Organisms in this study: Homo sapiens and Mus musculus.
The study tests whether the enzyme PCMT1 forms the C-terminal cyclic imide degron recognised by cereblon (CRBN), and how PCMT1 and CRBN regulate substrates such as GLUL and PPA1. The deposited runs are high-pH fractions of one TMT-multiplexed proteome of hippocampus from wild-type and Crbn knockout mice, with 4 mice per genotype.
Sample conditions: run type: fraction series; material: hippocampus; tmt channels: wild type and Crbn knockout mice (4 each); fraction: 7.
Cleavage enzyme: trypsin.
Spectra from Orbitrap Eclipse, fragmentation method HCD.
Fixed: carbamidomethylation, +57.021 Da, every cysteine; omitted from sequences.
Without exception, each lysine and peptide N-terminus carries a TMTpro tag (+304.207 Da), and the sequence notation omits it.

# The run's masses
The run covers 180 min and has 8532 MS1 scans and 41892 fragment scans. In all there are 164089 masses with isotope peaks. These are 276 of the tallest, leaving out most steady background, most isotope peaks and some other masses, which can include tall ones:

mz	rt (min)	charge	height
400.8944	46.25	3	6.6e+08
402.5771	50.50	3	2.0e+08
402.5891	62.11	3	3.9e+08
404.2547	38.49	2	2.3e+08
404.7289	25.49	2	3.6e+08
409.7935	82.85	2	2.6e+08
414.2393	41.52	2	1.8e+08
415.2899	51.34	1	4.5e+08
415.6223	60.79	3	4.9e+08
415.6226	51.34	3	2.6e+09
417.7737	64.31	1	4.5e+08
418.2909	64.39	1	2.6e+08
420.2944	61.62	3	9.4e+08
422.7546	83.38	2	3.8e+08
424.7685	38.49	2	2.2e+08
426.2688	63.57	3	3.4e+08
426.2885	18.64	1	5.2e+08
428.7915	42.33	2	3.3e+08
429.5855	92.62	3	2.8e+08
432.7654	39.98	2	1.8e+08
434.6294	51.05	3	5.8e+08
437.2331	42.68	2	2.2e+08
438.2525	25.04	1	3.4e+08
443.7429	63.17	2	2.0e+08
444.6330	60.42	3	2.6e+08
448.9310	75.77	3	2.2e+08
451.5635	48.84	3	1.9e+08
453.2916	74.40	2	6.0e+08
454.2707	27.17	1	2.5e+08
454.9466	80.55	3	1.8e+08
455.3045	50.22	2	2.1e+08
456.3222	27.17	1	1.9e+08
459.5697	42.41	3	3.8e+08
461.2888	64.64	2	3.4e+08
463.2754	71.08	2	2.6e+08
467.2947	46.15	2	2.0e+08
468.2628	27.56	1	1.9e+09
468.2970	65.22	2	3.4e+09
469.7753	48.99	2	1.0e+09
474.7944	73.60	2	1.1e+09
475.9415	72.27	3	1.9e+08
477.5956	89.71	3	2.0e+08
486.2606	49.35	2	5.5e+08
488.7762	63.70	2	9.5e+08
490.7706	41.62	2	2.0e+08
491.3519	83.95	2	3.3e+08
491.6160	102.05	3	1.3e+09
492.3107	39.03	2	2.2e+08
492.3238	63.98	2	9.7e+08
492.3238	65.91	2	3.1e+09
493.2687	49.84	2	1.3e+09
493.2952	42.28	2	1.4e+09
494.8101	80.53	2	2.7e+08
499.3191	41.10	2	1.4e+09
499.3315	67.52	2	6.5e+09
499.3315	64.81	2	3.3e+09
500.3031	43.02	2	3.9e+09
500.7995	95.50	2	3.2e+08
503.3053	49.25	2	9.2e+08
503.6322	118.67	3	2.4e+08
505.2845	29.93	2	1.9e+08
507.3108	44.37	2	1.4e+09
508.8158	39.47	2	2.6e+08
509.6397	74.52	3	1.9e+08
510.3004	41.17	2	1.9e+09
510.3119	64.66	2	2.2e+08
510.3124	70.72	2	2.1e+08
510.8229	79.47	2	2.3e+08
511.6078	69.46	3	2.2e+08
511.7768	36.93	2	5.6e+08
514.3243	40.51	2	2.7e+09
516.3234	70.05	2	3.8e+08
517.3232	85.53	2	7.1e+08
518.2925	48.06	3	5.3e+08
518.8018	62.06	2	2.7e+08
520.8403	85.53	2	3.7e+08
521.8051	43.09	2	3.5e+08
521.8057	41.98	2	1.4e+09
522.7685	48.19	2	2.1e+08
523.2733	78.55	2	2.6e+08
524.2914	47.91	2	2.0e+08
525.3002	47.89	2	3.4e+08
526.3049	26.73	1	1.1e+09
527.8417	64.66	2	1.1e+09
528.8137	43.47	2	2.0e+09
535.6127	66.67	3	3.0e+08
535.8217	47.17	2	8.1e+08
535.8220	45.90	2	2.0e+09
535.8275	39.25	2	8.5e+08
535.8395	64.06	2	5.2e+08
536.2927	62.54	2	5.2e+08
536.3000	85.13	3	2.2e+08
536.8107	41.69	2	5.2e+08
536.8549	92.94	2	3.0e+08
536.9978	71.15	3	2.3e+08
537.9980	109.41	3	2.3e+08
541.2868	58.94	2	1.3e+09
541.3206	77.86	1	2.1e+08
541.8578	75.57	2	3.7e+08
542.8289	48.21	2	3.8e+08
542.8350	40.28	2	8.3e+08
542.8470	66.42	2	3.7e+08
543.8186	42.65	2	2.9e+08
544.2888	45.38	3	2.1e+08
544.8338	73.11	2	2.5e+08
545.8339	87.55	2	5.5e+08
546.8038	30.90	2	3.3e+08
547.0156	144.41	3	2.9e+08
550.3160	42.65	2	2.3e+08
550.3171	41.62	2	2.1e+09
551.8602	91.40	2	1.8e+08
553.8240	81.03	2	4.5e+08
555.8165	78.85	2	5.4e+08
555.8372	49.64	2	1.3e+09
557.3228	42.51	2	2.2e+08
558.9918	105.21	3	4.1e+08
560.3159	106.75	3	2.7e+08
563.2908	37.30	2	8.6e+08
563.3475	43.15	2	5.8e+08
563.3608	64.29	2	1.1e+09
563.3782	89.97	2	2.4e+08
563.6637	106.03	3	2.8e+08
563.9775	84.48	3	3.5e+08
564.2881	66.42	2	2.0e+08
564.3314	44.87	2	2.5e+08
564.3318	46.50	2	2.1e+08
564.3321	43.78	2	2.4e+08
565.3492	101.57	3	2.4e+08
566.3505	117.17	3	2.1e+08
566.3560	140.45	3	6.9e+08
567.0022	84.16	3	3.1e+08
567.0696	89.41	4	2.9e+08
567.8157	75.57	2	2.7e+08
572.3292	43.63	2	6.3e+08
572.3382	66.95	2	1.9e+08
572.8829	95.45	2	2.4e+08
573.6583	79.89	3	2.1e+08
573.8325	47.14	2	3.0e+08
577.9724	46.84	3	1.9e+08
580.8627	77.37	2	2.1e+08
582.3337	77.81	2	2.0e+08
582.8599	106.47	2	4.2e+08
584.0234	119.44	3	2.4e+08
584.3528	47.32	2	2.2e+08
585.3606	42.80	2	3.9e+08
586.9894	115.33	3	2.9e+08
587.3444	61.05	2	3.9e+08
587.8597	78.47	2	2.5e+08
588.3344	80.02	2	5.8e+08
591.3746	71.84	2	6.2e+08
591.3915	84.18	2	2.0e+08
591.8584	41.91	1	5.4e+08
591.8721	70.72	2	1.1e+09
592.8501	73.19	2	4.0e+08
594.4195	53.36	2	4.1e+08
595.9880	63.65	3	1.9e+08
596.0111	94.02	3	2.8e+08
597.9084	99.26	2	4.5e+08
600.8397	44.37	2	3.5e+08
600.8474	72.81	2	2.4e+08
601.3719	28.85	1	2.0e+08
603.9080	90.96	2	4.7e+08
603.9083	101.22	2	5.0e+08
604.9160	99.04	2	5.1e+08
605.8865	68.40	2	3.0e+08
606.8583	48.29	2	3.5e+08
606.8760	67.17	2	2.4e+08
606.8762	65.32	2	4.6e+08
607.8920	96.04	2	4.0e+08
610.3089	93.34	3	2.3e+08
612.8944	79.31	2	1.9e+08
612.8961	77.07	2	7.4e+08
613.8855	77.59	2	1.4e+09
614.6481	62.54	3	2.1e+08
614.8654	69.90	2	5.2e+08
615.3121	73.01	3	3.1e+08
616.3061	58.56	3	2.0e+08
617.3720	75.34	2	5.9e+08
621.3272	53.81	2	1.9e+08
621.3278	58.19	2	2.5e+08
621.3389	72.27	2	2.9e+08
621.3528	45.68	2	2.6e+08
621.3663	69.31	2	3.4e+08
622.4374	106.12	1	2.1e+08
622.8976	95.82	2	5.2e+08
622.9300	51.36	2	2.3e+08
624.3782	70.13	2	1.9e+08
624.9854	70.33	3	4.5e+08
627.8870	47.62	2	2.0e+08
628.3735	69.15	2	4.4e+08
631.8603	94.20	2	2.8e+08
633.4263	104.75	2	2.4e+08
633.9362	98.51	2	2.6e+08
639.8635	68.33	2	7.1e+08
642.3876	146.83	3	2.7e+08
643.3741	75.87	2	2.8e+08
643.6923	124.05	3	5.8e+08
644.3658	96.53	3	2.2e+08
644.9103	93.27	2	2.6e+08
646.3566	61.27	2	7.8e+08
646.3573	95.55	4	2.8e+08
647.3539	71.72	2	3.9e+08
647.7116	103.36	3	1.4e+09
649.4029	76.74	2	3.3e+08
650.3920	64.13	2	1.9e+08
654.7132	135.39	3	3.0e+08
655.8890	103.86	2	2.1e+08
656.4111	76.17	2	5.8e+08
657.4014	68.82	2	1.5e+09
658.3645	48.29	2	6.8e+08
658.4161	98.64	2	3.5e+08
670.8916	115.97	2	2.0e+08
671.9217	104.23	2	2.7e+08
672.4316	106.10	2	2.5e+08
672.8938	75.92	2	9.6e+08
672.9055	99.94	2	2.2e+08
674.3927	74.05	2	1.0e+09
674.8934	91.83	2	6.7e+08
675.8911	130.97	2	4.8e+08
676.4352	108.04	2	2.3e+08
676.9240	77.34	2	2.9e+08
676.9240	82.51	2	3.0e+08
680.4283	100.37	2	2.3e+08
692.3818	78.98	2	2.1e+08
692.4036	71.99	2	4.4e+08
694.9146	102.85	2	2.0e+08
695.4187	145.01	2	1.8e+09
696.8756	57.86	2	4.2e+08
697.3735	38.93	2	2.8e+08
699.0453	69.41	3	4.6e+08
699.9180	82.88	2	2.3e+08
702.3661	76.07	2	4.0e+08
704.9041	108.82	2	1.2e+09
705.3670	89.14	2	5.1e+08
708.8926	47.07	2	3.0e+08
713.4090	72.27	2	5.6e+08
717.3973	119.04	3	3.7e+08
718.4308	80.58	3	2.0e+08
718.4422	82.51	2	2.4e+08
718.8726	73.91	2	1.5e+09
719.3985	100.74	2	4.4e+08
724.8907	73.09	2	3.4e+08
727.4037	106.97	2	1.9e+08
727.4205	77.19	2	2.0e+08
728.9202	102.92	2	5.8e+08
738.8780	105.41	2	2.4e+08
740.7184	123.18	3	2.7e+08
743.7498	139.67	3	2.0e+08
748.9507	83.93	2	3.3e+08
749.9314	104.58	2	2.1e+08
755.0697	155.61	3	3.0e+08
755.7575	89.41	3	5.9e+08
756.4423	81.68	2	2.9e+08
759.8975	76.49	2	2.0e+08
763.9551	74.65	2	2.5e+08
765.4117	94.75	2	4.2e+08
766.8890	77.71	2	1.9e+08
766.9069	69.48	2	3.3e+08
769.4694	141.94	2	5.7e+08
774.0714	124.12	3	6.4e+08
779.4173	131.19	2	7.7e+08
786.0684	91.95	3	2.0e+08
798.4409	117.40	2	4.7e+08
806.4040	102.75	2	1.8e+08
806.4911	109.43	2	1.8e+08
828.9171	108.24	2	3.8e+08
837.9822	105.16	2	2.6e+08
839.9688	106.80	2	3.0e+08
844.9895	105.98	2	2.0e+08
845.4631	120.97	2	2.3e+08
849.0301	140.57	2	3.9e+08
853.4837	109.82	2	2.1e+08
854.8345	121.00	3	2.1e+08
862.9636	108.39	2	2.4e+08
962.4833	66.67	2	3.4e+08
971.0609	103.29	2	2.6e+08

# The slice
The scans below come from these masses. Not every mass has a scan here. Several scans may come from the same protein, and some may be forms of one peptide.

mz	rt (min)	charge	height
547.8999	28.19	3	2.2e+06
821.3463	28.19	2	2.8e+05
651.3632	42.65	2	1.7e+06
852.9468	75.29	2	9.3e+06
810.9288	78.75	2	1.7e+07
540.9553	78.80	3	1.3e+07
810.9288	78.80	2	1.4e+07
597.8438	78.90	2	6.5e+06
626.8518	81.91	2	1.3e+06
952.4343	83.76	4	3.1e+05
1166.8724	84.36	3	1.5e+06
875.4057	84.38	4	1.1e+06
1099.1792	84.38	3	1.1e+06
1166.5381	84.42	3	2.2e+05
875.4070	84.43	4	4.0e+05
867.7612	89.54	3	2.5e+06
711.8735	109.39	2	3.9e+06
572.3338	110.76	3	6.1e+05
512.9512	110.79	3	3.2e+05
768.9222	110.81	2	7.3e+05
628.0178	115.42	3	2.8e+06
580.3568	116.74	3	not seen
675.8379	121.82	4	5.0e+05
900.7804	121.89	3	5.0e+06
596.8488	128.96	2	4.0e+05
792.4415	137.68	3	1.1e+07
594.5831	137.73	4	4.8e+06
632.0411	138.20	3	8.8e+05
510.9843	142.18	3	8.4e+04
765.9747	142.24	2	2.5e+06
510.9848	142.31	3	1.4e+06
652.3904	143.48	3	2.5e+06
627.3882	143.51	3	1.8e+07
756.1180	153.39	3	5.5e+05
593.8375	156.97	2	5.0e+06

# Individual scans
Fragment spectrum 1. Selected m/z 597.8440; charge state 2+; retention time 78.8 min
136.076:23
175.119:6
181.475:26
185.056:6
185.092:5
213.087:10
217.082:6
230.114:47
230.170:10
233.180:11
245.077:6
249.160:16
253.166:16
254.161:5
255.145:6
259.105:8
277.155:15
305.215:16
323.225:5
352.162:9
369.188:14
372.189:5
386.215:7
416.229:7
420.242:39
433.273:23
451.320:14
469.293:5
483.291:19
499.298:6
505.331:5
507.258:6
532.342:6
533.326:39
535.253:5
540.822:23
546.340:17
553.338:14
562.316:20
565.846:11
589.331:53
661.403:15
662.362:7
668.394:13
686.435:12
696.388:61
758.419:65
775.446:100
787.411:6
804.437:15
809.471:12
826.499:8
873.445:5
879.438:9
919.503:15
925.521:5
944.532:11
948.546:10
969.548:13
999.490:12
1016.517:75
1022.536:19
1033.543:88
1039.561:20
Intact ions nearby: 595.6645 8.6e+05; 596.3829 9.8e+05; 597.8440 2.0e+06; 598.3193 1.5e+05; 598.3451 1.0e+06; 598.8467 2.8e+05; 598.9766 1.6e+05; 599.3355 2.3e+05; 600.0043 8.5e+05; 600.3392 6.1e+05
Sequence: DLYIRPN
Confidence: highly likely
Ion assignments: imm. Y at 136.076; y2-NH3 at 213.087; y2 at 230.114; internal-LY-CO at 249.160; internal-RP at 254.161; internal-LY at 277.155; intact tag at 305.215; y3-NH3 at 369.188; y3 at 386.215; b1 at 420.242; b5^2+ at 483.291; y4 at 499.298; a2 at 505.331; b2 at 533.326; internal-LYIR at 546.340; precursor-NH3^2+ at 589.331; y5 at 662.362; a3 at 668.394; b3 at 696.388; y6-NH3 at 758.419; y6 at 775.446; b4 at 809.471; b5-NH3 at 948.546

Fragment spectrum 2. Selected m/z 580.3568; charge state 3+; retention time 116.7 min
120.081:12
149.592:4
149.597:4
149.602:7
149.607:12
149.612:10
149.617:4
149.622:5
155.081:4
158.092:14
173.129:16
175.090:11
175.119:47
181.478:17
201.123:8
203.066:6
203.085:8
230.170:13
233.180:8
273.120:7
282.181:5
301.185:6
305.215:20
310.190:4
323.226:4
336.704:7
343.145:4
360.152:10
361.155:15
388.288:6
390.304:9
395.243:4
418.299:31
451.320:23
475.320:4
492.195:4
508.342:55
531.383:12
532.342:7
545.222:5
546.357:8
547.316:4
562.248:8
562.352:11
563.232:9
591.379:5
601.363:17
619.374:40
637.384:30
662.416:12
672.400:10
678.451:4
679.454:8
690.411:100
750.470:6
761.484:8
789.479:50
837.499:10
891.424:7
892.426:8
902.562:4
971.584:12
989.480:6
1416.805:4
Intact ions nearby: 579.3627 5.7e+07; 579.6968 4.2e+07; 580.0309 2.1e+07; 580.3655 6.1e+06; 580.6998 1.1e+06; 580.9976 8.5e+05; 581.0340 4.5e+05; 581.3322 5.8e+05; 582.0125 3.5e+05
Sequence: LGGSAVISLEGK
Confidence: almost certain
Ion assignments: internal-IS-CO at 173.129; internal-IS at 201.123; internal-GGSA at 273.120; intact tag at 305.215; y3-H2O^2+ at 310.190; a1 at 390.304; b1 at 418.299; y1 at 451.320; b2 at 475.320; y2 at 508.342; b3 at 532.342; a4 at 591.379; b4-H2O at 601.363; b4 at 619.374; y3 at 637.384; a5 at 662.416; b5-H2O at 672.400; b5 at 690.411; y4 at 750.470; a6 at 761.484; b6 at 789.479; y5 at 837.499; b7 at 902.562; b8-H2O at 971.584

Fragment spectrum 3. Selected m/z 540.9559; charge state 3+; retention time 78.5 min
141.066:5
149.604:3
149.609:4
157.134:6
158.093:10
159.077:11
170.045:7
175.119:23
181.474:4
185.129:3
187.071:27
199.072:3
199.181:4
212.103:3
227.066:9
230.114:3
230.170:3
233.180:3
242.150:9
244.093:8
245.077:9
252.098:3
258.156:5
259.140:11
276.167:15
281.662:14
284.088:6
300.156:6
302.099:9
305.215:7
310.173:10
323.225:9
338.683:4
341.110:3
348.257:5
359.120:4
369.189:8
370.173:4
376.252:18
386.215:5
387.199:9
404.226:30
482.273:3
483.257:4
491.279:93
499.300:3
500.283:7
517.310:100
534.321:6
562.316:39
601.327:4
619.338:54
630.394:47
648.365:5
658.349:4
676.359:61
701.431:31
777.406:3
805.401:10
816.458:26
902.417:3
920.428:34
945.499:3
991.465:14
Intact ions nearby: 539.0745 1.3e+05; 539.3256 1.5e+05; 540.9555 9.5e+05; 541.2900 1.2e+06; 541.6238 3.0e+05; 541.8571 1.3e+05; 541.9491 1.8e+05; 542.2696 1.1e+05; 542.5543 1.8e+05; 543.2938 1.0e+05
Sequence: ADAGGEDAILQTR
Confidence: almost certain
Ion assignments: internal-AI-CO at 157.134; y1-NH3 at 158.093; internal-DA-CO at 159.077; y1 at 175.119; internal-AI at 185.129; internal-DA at 187.071; internal-QT-H2O at 212.103; internal-ED-H2O at 227.066; internal-QT at 230.114; internal-LQ at 242.150; internal-DAG at 244.093; internal-ED at 245.077; y2-H2O at 258.156; y2-NH3 at 259.140; y2 at 276.167; internal-GED-H2O at 284.088; internal-DAI at 300.156; internal-GED at 302.099; intact tag at 305.215; a1 at 348.257; internal-GGED at 359.120; b1 at 376.252; y3-H2O at 386.215; y3-NH3 at 387.199; y3 at 404.226; b2 at 491.279; y4-H2O at 499.300; y4-NH3 at 500.283; y4 at 517.310; a3 at 534.321; b3 at 562.316; b4-H2O at 601.327; b4 at 619.338; y5 at 630.394; a5 at 648.365; b5-H2O at 658.349; b5 at 676.359; y6 at 701.431; a6 at 777.406; b6 at 805.401; y7 at 816.458; b7-H2O at 902.417; b7 at 920.428; y8 at 945.499; b8 at 991.465

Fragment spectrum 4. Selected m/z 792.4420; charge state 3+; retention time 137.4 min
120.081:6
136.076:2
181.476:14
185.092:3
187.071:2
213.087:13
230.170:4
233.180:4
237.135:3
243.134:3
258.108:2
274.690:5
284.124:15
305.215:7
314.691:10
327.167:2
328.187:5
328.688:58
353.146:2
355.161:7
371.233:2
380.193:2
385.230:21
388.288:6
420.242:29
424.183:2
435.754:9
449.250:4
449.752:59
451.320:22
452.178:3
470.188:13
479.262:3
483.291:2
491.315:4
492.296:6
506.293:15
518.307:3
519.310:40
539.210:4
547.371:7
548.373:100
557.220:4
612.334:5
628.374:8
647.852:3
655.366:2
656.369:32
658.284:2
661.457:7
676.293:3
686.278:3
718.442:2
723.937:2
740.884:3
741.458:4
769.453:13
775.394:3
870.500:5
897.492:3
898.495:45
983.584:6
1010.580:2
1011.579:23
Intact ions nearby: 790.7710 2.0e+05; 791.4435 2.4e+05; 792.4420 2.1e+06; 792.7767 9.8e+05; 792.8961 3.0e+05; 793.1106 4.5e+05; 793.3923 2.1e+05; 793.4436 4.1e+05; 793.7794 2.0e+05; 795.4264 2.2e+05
Sequence: DVHLEIPDAADSFIPK
Confidence: almost certain
Ion assignments: imm. F at 120.081; internal-PD-CO at 185.092; internal-DA at 187.071; internal-PD at 213.087; internal-VH at 237.135; internal-LE at 243.134; internal-DAA at 258.108; y2^2+ at 274.690; internal-PDA at 284.124; intact tag at 305.215; b3^2+ at 328.688; internal-PDAA at 355.161; internal-HLE at 380.193; b4^2+ at 385.230; b1 at 420.242; b5^2+ at 449.752; y1 at 451.320; internal-PDAAD at 470.188; internal-VHLE at 479.262; a2 at 491.315; b6^2+ at 506.293; b2 at 519.310; y2 at 548.373; internal-PDAADS at 557.220; b8^2+ at 612.334; a3 at 628.374; b9^2+ at 647.852; b3 at 656.369; y3 at 661.457; b11^2+ at 740.884; a4 at 741.458; b4 at 769.453; b12-H2O^2+ at 775.394; a5 at 870.500; b5 at 898.495; a6 at 983.584; y6 at 1010.580; b6 at 1011.579

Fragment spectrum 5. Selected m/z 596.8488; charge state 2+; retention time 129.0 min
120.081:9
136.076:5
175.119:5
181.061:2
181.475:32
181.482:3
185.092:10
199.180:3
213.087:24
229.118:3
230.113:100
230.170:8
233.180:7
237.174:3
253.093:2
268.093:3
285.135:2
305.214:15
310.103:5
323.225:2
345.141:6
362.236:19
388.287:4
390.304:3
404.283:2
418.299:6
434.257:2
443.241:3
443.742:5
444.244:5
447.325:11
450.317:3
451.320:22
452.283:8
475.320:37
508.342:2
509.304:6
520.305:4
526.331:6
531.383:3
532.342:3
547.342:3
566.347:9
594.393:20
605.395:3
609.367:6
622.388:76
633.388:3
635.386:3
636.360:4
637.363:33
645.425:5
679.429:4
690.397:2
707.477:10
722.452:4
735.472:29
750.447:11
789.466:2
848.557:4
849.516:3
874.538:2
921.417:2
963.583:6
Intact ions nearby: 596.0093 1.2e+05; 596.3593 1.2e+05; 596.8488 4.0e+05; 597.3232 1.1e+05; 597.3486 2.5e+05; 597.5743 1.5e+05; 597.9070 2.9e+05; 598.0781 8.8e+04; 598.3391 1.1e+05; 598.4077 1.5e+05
Sequence: GLFIIDPN
Confidence: almost certain
Ion assignments: imm. F at 120.081; y2-NH3 at 213.087; internal-ID at 229.118; y2 at 230.113; intact tag at 305.214; y3 at 345.141; b1 at 362.236; a2 at 447.325; b2 at 475.320; a3 at 594.393; b3 at 622.388; a4 at 707.477; b4 at 735.472; b5 at 848.557; b6 at 963.583

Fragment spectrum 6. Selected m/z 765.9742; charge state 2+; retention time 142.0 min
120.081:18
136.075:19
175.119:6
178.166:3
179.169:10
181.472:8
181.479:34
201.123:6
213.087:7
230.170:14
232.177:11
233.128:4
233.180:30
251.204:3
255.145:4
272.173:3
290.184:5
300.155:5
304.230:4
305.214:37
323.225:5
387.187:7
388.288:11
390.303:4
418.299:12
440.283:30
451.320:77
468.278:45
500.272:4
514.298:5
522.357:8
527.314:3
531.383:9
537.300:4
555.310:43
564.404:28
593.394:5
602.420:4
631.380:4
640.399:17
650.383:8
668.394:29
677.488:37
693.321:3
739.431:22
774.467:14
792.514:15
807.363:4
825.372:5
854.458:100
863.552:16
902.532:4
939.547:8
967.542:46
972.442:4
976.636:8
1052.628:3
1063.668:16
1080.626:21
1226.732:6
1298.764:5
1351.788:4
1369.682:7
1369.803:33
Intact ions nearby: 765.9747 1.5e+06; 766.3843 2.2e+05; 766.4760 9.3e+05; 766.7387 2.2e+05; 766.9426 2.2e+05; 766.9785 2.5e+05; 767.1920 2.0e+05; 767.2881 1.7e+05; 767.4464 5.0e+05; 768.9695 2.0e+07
Sequence: YSLADLLK
Confidence: almost certain
Ion assignments: imm. Y at 136.075; internal-SL at 201.123; internal-LAD at 300.155; intact tag at 305.214; internal-SLAD at 387.187; a1 at 440.283; y1 at 451.320; b1 at 468.278; a2 at 527.314; b2-H2O at 537.300; b2 at 555.310; y2 at 564.404; a3 at 640.399; b3-H2O at 650.383; b3 at 668.394; y3 at 677.488; b4 at 739.431; y4 at 792.514; b5 at 854.458; y5 at 863.552; a6 at 939.547; b6 at 967.542; y6 at 976.636; a7 at 1052.628; y7 at 1063.668; b7 at 1080.626

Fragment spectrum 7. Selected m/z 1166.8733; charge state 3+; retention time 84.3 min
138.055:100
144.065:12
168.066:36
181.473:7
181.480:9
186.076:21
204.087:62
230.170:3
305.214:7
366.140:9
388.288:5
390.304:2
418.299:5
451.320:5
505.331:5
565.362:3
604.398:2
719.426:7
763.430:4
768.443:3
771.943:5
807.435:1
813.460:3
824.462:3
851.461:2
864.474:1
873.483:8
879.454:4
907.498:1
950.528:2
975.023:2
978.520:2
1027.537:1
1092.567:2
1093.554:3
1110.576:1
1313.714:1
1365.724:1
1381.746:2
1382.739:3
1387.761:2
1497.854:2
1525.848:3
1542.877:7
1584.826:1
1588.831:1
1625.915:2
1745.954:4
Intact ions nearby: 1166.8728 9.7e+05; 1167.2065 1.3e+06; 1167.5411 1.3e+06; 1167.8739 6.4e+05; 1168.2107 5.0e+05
Sequence: LSVDCVNK, glycosylated (about 1956 Da of glycan, composition uncertain)
Confidence: highly likely
Ion assignments: HexNAc fragment at 138.055; HexNAc fragment at 144.065; HexNAc-2H2O at 168.066; HexNAc-H2O at 186.076; HexNAc at 204.087; intact tag at 305.214; HexHexNAc at 366.140; a1 at 390.304; b1 at 418.299; y1 at 451.320; b2 at 505.331; y2 at 565.362; b3 at 604.398; b4 at 719.426; Y0^2+ at 771.943; y4-NH3 at 807.435; y4 at 824.462; a5 at 851.461; Y1^2+ at 873.483; b5 at 879.454; a6 at 950.528; Y2^2+ at 975.023; b6 at 978.520; b7 at 1092.567; Y0 at 1542.877; Y1 at 1745.954

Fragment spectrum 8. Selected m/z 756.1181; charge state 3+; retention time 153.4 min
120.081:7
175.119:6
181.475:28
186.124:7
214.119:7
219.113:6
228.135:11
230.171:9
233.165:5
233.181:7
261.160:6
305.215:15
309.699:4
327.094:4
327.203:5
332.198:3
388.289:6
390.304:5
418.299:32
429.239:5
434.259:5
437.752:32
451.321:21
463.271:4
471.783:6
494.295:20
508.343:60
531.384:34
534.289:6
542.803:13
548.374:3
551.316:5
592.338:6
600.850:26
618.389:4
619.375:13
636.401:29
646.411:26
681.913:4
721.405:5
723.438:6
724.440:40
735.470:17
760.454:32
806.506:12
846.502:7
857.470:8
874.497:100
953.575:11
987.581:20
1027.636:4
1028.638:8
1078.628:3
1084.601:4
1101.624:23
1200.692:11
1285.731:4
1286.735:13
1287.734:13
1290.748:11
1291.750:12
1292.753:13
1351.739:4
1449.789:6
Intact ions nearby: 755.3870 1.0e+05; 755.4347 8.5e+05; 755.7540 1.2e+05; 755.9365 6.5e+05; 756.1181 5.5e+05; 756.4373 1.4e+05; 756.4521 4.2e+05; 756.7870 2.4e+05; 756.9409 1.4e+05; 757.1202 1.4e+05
Sequence: LIDNNINVIFAVQGK
Confidence: almost certain
Ion assignments: imm. F at 120.081; internal-NV-CO at 186.124; internal-NV at 214.119; internal-FA at 219.113; internal-NI at 228.135; internal-IF-CO at 233.165; internal-IF at 261.160; intact tag at 305.215; internal-INV at 327.203; internal-IFA at 332.198; a1 at 390.304; b1 at 418.299; y1 at 451.321; y2 at 508.343; b2 at 531.384; y3-H2O at 618.389; y3-NH3 at 619.375; y3 at 636.401; b3 at 646.411; y4 at 735.470; b4 at 760.454; y5 at 806.506; a5 at 846.502; b5-NH3 at 857.470; b5 at 874.497; y6 at 953.575; b6 at 987.581; b7-NH3 at 1084.601; b7 at 1101.624; b8 at 1200.692

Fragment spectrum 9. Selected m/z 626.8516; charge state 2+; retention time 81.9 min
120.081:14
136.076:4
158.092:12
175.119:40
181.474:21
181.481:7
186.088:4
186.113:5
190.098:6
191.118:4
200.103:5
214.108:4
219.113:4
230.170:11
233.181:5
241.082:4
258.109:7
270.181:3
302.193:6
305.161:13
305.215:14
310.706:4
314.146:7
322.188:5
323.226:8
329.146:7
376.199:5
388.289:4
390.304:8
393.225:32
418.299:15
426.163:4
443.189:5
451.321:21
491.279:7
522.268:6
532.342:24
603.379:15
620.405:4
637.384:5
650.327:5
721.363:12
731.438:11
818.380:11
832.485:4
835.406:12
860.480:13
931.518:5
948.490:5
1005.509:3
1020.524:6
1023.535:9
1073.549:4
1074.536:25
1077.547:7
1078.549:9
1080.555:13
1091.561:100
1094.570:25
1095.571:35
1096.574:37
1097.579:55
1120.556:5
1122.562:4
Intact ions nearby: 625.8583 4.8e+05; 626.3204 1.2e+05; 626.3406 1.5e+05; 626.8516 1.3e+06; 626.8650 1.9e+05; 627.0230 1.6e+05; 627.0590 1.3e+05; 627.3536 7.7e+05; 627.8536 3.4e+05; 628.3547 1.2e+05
Sequence: LNAQEAFR
Confidence: almost certain
Ion assignments: imm. F at 120.081; y1-NH3 at 158.092; y1 at 175.119; y2-NH3 at 305.161; intact tag at 305.215; internal-NAQ at 314.146; y2 at 322.188; internal-AQE at 329.146; y3-NH3 at 376.199; a1 at 390.304; y3 at 393.225; b1 at 418.299; internal-NAQE at 443.189; y4 at 522.268; b2 at 532.342; b3 at 603.379; y5 at 650.327; y6 at 721.363; b4 at 731.438; y7-NH3 at 818.380; a5 at 832.485; y7 at 835.406; b5 at 860.480; b6 at 931.518

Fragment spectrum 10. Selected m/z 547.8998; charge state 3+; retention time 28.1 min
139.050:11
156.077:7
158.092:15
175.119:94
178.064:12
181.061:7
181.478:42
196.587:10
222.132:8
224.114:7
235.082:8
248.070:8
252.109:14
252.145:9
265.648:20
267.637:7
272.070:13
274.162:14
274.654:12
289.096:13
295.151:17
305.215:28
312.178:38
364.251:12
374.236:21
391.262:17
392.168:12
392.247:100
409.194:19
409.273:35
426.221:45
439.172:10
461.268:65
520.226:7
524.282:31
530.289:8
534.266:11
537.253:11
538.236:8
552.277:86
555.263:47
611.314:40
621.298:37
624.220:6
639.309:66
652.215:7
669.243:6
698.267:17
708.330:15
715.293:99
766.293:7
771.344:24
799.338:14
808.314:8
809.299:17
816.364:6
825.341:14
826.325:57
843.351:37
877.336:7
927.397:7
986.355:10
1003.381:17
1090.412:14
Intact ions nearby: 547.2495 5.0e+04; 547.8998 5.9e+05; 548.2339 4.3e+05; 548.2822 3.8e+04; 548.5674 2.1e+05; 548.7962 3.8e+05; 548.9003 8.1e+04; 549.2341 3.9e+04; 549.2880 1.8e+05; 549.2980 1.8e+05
Sequence: SCSCQCENHR
Confidence: almost certain
Ion assignments: y1-NH3 at 158.092; y1 at 175.119; internal-NH-CO at 224.114; internal-CS at 248.070; internal-NH at 252.109; internal-CQ at 289.096; y2-NH3 at 295.151; intact tag at 305.215; y2 at 312.178; a1 at 364.251; b1 at 392.247; y3-NH3 at 409.194; y3 at 426.221; a2 at 524.282; b2-H2O at 534.266; y4-H2O at 537.253; y4-NH3 at 538.236; b2 at 552.277; y4 at 555.263; a3 at 611.314; b3-H2O at 621.298; b3 at 639.309; y5-NH3 at 698.267; y5 at 715.293; a4 at 771.344; b4 at 799.338; y6-H2O at 825.341; y6-NH3 at 826.325; y6 at 843.351; b5 at 927.397; y7-NH3 at 986.355; y7 at 1003.381; y8 at 1090.412

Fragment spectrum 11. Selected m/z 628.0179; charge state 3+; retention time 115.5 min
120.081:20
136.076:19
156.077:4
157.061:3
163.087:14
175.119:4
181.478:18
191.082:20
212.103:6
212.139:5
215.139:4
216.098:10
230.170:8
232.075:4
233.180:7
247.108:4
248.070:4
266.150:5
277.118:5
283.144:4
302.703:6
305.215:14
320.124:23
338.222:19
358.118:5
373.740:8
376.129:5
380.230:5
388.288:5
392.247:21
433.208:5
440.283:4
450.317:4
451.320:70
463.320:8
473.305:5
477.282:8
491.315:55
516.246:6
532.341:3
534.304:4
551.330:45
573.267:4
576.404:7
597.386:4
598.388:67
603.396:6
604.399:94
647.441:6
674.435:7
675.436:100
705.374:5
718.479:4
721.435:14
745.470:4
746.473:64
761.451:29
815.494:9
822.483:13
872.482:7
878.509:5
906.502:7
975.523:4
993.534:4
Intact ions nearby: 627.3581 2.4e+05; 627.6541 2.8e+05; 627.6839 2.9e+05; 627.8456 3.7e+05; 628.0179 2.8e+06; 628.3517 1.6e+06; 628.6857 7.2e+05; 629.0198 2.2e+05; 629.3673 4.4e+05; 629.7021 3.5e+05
Sequence: SVLAACSQYFK
Confidence: almost certain
Ion assignments: imm. F at 120.081; imm. Y at 136.076; internal-SQ at 216.098; internal-AC at 232.075; internal-CS at 248.070; intact tag at 305.215; internal-CSQ-H2O at 358.118; internal-CSQ at 376.129; b1 at 392.247; y1 at 451.320; a2 at 463.320; b2-H2O at 473.305; b2 at 491.315; a3 at 576.404; y2 at 598.388; b3 at 604.399; a4 at 647.441; b4 at 675.436; a5 at 718.479; b5 at 746.473; y3 at 761.451; y4-NH3 at 872.482; a6 at 878.509; b6 at 906.502; b7-H2O at 975.523; b7 at 993.534

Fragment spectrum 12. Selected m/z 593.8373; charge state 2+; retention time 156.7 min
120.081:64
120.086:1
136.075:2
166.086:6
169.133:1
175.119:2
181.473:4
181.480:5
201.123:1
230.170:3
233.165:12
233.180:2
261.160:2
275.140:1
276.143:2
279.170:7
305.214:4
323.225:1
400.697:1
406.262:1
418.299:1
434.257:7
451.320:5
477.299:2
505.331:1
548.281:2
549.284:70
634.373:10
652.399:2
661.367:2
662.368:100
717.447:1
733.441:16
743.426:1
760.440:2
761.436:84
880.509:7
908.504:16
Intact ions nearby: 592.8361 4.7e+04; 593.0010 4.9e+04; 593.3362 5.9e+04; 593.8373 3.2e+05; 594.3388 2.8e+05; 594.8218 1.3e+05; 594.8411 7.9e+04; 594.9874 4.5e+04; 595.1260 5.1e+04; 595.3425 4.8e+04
Sequence: EDLVFIF
Confidence: almost certain
Ion assignments: imm. F at 120.081; y1 at 166.086; y2-H2O at 261.160; y2 at 279.170; intact tag at 305.214; a1 at 406.262; b1 at 434.257; b2 at 549.284; a3 at 634.373; b3 at 662.368; a4 at 733.441; b4-H2O at 743.426; b4 at 761.436; a5 at 880.509; b5 at 908.504

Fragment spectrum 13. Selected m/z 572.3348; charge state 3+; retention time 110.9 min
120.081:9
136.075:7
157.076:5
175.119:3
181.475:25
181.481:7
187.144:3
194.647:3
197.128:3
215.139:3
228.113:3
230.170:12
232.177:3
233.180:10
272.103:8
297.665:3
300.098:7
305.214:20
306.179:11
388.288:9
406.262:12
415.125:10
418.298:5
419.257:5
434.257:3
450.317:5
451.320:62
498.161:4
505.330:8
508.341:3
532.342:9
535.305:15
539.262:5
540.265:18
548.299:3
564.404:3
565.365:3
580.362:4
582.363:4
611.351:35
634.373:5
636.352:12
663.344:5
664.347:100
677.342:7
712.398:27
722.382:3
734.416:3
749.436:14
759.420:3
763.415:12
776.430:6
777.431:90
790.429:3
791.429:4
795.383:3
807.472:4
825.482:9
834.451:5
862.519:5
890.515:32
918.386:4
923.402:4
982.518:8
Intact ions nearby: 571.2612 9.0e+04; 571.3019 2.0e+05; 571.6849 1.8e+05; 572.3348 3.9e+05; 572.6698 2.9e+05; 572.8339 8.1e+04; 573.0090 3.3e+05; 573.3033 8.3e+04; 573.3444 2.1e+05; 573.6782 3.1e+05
Sequence: TEELLLTCK
Confidence: almost certain
Ion assignments: internal-LT-CO at 187.144; internal-LT-H2O at 197.128; internal-LT at 215.139; y2-NH3^2+ at 297.665; intact tag at 305.214; y2^2+ at 306.179; b1 at 406.262; y1 at 451.320; b2 at 535.305; y2 at 611.351; a3 at 636.352; b3 at 664.347; y3 at 712.398; a4 at 749.436; b4-H2O at 759.420; b4 at 777.431; y4-H2O at 807.472; y4 at 825.482; a5 at 862.519; b5 at 890.515

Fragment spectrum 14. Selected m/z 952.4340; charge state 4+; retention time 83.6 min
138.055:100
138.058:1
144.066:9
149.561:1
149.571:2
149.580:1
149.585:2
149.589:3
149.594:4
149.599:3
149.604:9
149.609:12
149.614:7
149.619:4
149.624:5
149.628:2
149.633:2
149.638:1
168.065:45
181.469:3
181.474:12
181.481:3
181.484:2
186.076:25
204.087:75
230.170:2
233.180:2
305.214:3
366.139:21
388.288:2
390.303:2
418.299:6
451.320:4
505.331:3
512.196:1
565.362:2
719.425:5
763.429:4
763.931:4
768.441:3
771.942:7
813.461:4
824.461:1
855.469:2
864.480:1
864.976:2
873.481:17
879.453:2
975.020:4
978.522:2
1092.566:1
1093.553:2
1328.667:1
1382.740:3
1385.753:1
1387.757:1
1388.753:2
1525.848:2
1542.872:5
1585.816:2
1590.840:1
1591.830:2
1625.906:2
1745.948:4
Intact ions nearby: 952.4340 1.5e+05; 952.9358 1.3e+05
Sequence: LSVDCVNK carrying about 2264 Da of N-glycan of unsettled composition
Confidence: highly likely
Ion assignments: HexNAc fragment at 138.055; HexNAc fragment at 144.066; HexNAc-2H2O at 168.065; HexNAc-H2O at 186.076; HexNAc at 204.087; intact tag at 305.214; HexHexNAc at 366.139; a1 at 390.303; b1 at 418.299; y1 at 451.320; b2 at 505.331; HexHexNAcFuc at 512.196; y2 at 565.362; b4 at 719.425; Y0^2+ at 771.942; y4 at 824.461; Y1^2+ at 873.481; b5 at 879.453; Y2^2+ at 975.020; b6 at 978.522; b7 at 1092.566; Y0 at 1542.872; Y1 at 1745.948

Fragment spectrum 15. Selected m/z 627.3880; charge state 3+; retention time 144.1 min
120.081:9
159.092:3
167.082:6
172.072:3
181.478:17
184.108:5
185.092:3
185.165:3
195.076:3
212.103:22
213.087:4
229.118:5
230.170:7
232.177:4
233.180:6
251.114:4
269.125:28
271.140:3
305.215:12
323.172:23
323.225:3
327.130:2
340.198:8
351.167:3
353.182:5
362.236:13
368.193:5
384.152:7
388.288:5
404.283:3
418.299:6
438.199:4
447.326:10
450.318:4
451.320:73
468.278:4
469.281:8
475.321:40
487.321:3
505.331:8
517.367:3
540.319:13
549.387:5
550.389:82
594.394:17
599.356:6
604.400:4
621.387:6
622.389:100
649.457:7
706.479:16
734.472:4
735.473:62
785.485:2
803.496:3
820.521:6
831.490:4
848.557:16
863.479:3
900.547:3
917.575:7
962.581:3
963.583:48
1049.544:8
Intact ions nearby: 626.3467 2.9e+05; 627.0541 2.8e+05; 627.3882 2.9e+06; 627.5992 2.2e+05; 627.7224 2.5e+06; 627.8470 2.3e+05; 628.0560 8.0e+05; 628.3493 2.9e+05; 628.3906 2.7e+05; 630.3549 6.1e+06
Against scan 5, the neutral mass is about 687.46 Da heavier. The peaks in common include that scan's b1, b2, b3, b4, b5 and b6. Shifted by that mass: scan 5's y2 to 917.575 (y6 here).
Sequence: GLFIIDPNGVVK
Confidence: almost certain
Ion assignments: imm. F at 120.081; internal-NG at 172.072; internal-PN-CO at 184.108; internal-DP-CO at 185.092; internal-PN at 212.103; internal-DP at 213.087; internal-ID at 229.118; internal-PNG at 269.125; internal-NGV at 271.140; intact tag at 305.215; internal-DPN at 327.130; b1 at 362.236; internal-PNGV at 368.193; internal-DPNG at 384.152; a2 at 447.326; y1 at 451.320; y10^3+ at 469.281; b2 at 475.321; y2 at 550.389; a3 at 594.394; precursor-H2O^3+ at 621.387; b3 at 622.389; y3 at 649.457; y4 at 706.479; b4 at 735.473; y5-NH3 at 803.496; y5 at 820.521; b5 at 848.557; y6-NH3 at 900.547; y6 at 917.575; b6 at 963.583

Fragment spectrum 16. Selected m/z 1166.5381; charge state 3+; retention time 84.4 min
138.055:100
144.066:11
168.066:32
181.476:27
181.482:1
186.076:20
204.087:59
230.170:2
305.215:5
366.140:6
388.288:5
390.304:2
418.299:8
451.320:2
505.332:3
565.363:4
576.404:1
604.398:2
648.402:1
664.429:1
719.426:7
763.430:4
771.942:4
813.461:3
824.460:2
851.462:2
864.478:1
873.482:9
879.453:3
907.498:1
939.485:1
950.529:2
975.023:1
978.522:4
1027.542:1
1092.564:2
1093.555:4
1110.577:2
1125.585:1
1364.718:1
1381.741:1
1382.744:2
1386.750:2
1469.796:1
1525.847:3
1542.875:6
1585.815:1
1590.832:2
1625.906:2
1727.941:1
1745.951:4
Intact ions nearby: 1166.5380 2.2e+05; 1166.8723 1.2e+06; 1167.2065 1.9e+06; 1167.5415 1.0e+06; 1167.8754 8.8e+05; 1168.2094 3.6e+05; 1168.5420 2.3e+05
Sequence: LSVDCVNK with an N-glycan of about 1955 Da, composition not settled
Confidence: highly likely
Ion assignments: HexNAc fragment at 138.055; HexNAc fragment at 144.066; HexNAc-2H2O at 168.066; HexNAc-H2O at 186.076; HexNAc at 204.087; intact tag at 305.215; HexHexNAc at 366.140; a1 at 390.304; b1 at 418.299; y1 at 451.320; b2 at 505.332; y2 at 565.363; a3 at 576.404; b3 at 604.398; y3 at 664.429; b4 at 719.426; Y0^2+ at 771.942; y4 at 824.460; a5 at 851.462; Y1^2+ at 873.482; b5 at 879.453; y5 at 939.485; a6 at 950.529; Y2^2+ at 975.023; b6 at 978.522; b7 at 1092.564; y7 at 1125.585; Y0 at 1542.875; Y1 at 1745.951

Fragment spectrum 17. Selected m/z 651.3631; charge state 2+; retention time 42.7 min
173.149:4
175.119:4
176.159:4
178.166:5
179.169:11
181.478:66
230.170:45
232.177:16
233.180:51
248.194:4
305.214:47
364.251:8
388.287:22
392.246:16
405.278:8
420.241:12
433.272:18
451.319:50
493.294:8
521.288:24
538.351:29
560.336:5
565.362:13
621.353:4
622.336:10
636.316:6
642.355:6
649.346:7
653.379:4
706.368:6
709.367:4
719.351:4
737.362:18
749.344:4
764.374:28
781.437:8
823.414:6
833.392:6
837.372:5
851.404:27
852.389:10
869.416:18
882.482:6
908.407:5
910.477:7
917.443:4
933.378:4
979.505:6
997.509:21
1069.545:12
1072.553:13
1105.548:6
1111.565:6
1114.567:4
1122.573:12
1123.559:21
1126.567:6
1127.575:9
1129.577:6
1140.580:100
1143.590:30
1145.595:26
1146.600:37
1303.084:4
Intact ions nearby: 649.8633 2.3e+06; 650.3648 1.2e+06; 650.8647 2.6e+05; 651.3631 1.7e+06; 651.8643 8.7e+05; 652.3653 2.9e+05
Sequence: SESEGGK
Confidence: more likely than not
Ion assignments: intact tag at 305.214; a1 at 364.251; b1 at 392.246; y1 at 451.319; a2 at 493.294; b2 at 521.288; y3 at 565.362; precursor-H2O^2+ at 642.355; a4 at 709.367; b4-H2O at 719.351; b4 at 737.362; y5 at 781.437; a6 at 823.414; b6-H2O at 833.392; b6 at 851.404; y6 at 910.477

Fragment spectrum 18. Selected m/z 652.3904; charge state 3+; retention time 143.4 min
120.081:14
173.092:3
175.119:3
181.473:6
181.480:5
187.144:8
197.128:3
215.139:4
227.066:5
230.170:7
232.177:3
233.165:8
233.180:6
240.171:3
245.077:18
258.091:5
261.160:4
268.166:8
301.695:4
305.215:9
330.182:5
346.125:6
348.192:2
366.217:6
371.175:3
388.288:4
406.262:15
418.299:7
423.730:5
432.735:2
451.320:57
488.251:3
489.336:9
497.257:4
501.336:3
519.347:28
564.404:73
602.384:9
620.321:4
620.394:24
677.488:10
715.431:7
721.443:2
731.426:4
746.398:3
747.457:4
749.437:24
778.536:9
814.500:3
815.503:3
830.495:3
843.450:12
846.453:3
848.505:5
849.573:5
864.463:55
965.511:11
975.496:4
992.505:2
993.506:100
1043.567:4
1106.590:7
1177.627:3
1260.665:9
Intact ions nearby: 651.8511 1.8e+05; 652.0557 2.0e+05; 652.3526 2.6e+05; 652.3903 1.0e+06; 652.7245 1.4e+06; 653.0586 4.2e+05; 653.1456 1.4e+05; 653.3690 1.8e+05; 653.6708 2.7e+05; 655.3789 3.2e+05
Sequence: TLTEDEIATILK
Confidence: almost certain
Ion assignments: internal-AT at 173.092; internal-LT-CO at 187.144; internal-LT-H2O at 197.128; internal-LT at 215.139; internal-ED-H2O at 227.066; internal-ED at 245.077; intact tag at 305.215; internal-TED at 346.125; b1 at 406.262; y1 at 451.320; b2-H2O at 501.336; b2 at 519.347; y2 at 564.404; b3-H2O at 602.384; b3 at 620.394; y3 at 677.488; a4 at 721.443; b4-H2O at 731.426; b4 at 749.437; y4 at 778.536; b5-H2O at 846.453; y5 at 849.573; b5 at 864.463; a6 at 965.511; b6-H2O at 975.496; b6 at 993.506; b7 at 1106.590; b8 at 1177.627; b9-H2O at 1260.665

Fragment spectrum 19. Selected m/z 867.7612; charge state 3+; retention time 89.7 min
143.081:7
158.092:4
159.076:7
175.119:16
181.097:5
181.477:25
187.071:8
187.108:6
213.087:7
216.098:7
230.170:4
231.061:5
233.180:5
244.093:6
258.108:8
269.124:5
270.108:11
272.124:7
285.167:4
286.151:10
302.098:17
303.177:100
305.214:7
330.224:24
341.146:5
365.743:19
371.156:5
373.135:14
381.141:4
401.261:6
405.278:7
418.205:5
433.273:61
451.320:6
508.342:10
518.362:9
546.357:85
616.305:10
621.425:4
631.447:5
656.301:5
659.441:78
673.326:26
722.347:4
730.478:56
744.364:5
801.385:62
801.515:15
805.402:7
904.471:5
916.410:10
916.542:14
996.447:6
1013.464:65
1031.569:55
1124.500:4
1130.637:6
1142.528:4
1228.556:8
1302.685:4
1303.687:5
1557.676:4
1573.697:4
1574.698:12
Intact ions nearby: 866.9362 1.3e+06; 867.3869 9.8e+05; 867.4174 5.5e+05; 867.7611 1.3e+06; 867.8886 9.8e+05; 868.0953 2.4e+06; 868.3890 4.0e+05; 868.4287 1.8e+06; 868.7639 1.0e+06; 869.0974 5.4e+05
Sequence: QILAADDVGDASQPDGAGPTDQR
Confidence: almost certain
Ion assignments: internal-AA at 143.081; y1-NH3 at 158.092; internal-AS at 159.076; y1 at 175.119; internal-AD at 187.071; internal-PD at 213.087; internal-SQ at 216.098; internal-DD at 231.061; internal-DQ at 244.093; internal-AAD at 258.108; internal-PDG at 270.108; internal-DVG at 272.124; y2-H2O at 285.167; y2-NH3 at 286.151; internal-ADD at 302.098; y2 at 303.177; intact tag at 305.214; internal-QPD at 341.146; internal-GPTD at 371.156; internal-AADD at 373.135; a1 at 405.278; y3 at 418.205; b1 at 433.273; a2 at 518.362; b2 at 546.357; y5 at 616.305; a3 at 631.447; y6-NH3 at 656.301; b3 at 659.441; y6 at 673.326; b4 at 730.478; y7 at 744.364; y8 at 801.385; b5 at 801.515; y9 at 916.410; b6 at 916.542; y10-NH3 at 996.447; y10 at 1013.464; b7 at 1031.569; y11-NH3 at 1124.500; b8 at 1130.637; y12 at 1228.556; b10 at 1302.685; b10 13C at 1303.687

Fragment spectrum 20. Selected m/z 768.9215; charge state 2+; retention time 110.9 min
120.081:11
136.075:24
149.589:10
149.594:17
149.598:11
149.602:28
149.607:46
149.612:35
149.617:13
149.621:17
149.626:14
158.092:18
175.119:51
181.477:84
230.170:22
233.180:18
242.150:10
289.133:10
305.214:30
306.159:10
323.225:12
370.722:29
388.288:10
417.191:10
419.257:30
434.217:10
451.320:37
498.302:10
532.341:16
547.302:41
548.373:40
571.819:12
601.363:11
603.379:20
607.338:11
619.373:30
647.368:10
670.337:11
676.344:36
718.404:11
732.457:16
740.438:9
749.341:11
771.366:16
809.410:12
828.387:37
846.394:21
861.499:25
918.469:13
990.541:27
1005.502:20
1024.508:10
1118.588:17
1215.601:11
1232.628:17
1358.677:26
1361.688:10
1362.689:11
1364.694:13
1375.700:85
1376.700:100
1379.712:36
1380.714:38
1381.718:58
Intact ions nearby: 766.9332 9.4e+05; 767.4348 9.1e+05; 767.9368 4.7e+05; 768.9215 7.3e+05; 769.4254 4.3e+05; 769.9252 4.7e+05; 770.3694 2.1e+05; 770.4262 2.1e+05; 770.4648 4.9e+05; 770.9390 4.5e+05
Sequence: NLSLEELQMR
Confidence: almost certain
Ion assignments: y1-NH3 at 158.092; y1 at 175.119; y2-NH3 at 289.133; intact tag at 305.214; y2 at 306.159; y3-NH3 at 417.191; b1 at 419.257; y3 at 434.217; b2 at 532.341; y4 at 547.302; b3-H2O at 601.363; b3 at 619.373; y5 at 676.344; b4 at 732.457; b5 at 861.499; y7 at 918.469; b6 at 990.541; y8 at 1005.502; y9 at 1118.588

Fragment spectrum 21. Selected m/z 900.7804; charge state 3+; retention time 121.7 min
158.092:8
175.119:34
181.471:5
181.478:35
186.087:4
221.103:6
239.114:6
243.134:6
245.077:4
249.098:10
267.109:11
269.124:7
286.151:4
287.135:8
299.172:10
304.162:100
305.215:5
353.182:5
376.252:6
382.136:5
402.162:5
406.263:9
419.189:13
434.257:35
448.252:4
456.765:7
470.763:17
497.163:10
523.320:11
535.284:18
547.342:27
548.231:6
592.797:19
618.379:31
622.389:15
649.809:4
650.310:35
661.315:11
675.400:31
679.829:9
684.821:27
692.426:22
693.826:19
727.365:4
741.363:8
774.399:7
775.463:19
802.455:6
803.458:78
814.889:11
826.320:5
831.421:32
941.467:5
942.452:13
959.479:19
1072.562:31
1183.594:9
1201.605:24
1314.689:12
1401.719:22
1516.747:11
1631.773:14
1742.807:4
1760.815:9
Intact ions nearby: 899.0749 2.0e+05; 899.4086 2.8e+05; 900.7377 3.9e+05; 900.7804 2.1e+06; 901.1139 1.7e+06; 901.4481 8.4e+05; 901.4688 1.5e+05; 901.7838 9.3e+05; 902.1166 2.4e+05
Sequence: ELAGQHEDDSLELQGLLEDER
Confidence: almost certain
Ion assignments: y1-NH3 at 158.092; y1 at 175.119; internal-GQ at 186.087; internal-HE-CO at 239.114; internal-LE at 243.134; internal-ED at 245.077; internal-HE-H2O at 249.098; internal-HE at 267.109; y2-H2O at 286.151; y2-NH3 at 287.135; internal-LQG at 299.172; y2 at 304.162; intact tag at 305.215; internal-HED at 382.136; y3-NH3 at 402.162; a1 at 406.263; y3 at 419.189; b1 at 434.257; b6^2+ at 470.763; internal-HEDD at 497.163; b7^2+ at 535.284; b2 at 547.342; y4 at 548.231; b8^2+ at 592.797; b3 at 618.379; b9^2+ at 650.310; y5 at 661.315; b4 at 675.400; b10-H2O^2+ at 684.821; b10^2+ at 693.826; b11-H2O^2+ at 741.363; y6 at 774.399; a5 at 775.463; b5 at 803.458; b12^2+ at 814.889; y7 at 831.421; y8-H2O at 941.467; y8-NH3 at 942.452; y8 at 959.479; y9 at 1072.562; y10-H2O at 1183.594; y10 at 1201.605; y11 at 1314.689; y12 at 1401.719; y13 at 1516.747; y14 at 1631.773; y15-H2O at 1742.807; y15 at 1760.815

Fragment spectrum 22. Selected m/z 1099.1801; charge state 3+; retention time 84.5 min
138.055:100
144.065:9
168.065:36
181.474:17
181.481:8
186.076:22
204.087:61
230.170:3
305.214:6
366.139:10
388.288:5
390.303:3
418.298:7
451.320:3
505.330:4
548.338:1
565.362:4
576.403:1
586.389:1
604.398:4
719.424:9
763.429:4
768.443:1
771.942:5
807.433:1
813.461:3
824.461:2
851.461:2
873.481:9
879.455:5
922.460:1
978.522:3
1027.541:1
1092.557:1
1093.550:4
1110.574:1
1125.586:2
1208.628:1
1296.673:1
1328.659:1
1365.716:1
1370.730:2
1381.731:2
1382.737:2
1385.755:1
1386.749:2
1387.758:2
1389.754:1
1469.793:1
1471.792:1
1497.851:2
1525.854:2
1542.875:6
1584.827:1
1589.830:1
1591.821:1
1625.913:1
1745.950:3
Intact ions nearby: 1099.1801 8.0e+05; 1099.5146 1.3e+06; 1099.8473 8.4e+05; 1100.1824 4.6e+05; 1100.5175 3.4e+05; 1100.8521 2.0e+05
Sequence: LSVDCVNK carrying about 1753 Da of N-glycan of unsettled composition
Confidence: highly likely
Ion assignments: HexNAc fragment at 138.055; HexNAc fragment at 144.065; HexNAc-2H2O at 168.065; HexNAc-H2O at 186.076; HexNAc at 204.087; intact tag at 305.214; HexHexNAc at 366.139; a1 at 390.303; b1 at 418.298; y1 at 451.320; b2 at 505.330; y2-NH3 at 548.338; y2 at 565.362; a3 at 576.403; b3-H2O at 586.389; b3 at 604.398; b4 at 719.424; Y0^2+ at 771.942; y4-NH3 at 807.433; y4 at 824.461; a5 at 851.461; Y1^2+ at 873.481; b5 at 879.455; y5-NH3 at 922.460; b6 at 978.522; b7 at 1092.557; y7 at 1125.586; Y0 at 1542.875; Y1 at 1745.950

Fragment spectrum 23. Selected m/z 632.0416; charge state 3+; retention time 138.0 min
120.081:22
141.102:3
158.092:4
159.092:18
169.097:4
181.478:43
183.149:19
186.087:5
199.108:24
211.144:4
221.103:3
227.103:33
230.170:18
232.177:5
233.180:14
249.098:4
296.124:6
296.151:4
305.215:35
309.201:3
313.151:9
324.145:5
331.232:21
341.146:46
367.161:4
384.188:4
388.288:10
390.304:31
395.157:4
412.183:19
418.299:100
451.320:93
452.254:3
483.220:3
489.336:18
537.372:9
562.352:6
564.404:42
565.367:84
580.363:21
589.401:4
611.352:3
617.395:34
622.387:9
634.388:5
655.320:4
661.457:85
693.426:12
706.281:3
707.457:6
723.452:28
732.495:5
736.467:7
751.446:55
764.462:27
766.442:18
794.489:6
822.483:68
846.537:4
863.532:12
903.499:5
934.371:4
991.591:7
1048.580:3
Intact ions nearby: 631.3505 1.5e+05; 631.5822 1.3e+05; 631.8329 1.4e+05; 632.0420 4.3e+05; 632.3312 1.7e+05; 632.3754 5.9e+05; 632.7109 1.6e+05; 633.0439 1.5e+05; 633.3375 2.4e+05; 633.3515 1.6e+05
Sequence: IFWAPENAPLK
Confidence: almost certain
Ion assignments: imm. F at 120.081; internal-AP-CO at 141.102; internal-NA-CO at 158.092; imm. W at 159.092; internal-AP at 169.097; internal-PL-CO at 183.149; internal-NA at 186.087; internal-PE-CO at 199.108; internal-PL at 211.144; internal-PE at 227.103; intact tag at 305.215; y3^2+ at 331.232; internal-PEN at 341.146; a1 at 390.304; internal-APEN at 412.183; b1 at 418.299; y1 at 451.320; a2 at 537.372; y2 at 564.404; b2 at 565.367; y3 at 661.457; a3 at 723.452; y4 at 732.495; b3 at 751.446; a4 at 794.489; b4 at 822.483; y5 at 846.537; b6 at 1048.580

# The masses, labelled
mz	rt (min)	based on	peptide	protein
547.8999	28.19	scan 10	SCSCQCENHR	Itgb8
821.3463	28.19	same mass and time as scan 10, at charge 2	SCSCQCENHR	Itgb8
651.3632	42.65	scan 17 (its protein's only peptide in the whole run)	SESEGGK (uncertain)	CACNA1F, if the peptide is right (rests on one peptide)
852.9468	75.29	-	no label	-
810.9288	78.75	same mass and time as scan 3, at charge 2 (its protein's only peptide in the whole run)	ADAGGEDAILQTR	Atg3 (rests on one peptide)
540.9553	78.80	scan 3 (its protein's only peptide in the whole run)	ADAGGEDAILQTR	Atg3 (rests on one peptide)
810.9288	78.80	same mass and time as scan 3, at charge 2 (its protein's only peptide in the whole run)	ADAGGEDAILQTR	Atg3 (rests on one peptide)
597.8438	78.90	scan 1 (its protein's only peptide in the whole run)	DLYIRPN	Supt16h (rests on one peptide)
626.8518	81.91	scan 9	LNAQEAFR	Itgb8
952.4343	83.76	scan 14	LSVDCVNK, glycosylated (about 2264 Da of glycan, composition uncertain)	Synpr (or a close relative)
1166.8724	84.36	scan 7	LSVDCVNK plus an N-glycan near 1956 Da; its composition is open	Synpr (or a close relative)
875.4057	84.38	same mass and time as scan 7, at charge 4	LSVDCVNK carrying about 1956 Da of N-glycan of unsettled composition	Synpr (or a close relative)
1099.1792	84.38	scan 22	LSVDCVNK carrying about 1753 Da of N-glycan of unsettled composition	Synpr (or a close relative)
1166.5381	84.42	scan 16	LSVDCVNK plus an N-glycan near 1955 Da; its composition is open	Synpr (or a close relative)
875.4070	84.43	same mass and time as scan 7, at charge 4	LSVDCVNK carrying about 1956 Da of N-glycan of unsettled composition	Synpr (or a close relative)
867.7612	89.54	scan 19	QILAADDVGDASQPDGAGPTDQR	Zbtb7a
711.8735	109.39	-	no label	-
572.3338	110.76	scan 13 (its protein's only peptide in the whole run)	TEELLLTCK	Rpusd4 (rests on one peptide)
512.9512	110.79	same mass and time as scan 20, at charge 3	NLSLEELQMR	Stk3
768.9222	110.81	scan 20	NLSLEELQMR	Stk3
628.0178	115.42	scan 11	SVLAACSQYFK	Zbtb7a
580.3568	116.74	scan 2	LGGSAVISLEGK	Cfl1
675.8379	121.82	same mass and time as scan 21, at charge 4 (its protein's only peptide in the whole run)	ELAGQHEDDSLELQGLLEDER	Ccdc136 (rests on one peptide)
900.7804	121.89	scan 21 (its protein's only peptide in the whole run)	ELAGQHEDDSLELQGLLEDER	Ccdc136 (rests on one peptide)
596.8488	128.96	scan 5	GLFIIDPN	Prdx3
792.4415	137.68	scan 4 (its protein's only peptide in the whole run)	DVHLEIPDAADSFIPK	Relch (rests on one peptide)
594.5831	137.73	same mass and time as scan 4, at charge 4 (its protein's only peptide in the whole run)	DVHLEIPDAADSFIPK	Relch (rests on one peptide)
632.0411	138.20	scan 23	IFWAPENAPLK	Cfl1
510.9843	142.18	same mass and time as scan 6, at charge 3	YSLADLLK	Hhatl
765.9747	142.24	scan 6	YSLADLLK	Hhatl
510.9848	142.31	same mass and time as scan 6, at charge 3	YSLADLLK	Hhatl
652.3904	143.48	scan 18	TLTEDEIATILK	Stk3
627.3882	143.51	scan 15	GLFIIDPNGVVK	Prdx3
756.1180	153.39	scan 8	LIDNNINVIFAVQGK	Itgb8
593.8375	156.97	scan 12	EDLVFIF	Cfl1 (or a close relative)

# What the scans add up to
- Scans 2, 12 and 23: 3 peptides of Cofilin-1 (Cfl1, P18760). These scans cover residues 97-112 and 153-164 of its 166 residues. 1 of the peptides could also come from a close relative.
- Scans 5 and 15: 2 peptides of Thioredoxin-dependent peroxide reductase, mitochondrial (Prdx3, P20108). These scans cover residues 186-197 of its 257 residues.
- Scans 8, 9 and 10: 3 peptides of Integrin beta-8 (Itgb8, Q0VBD0). These scans cover residues 332-346, 466-475 and 757-764 of its 767 residues.
- Scans 11 and 19: 2 peptides of Zinc finger and BTB domain-containing protein 7A (Zbtb7a, O88939). These scans cover residues 50-60 and 130-152 of its 569 residues.
- Scans 18 and 20: 2 peptides of Serine/threonine-protein kinase 3 (Stk3, Q9JI10). These scans cover residues 117-128 and 448-457 of its 497 residues.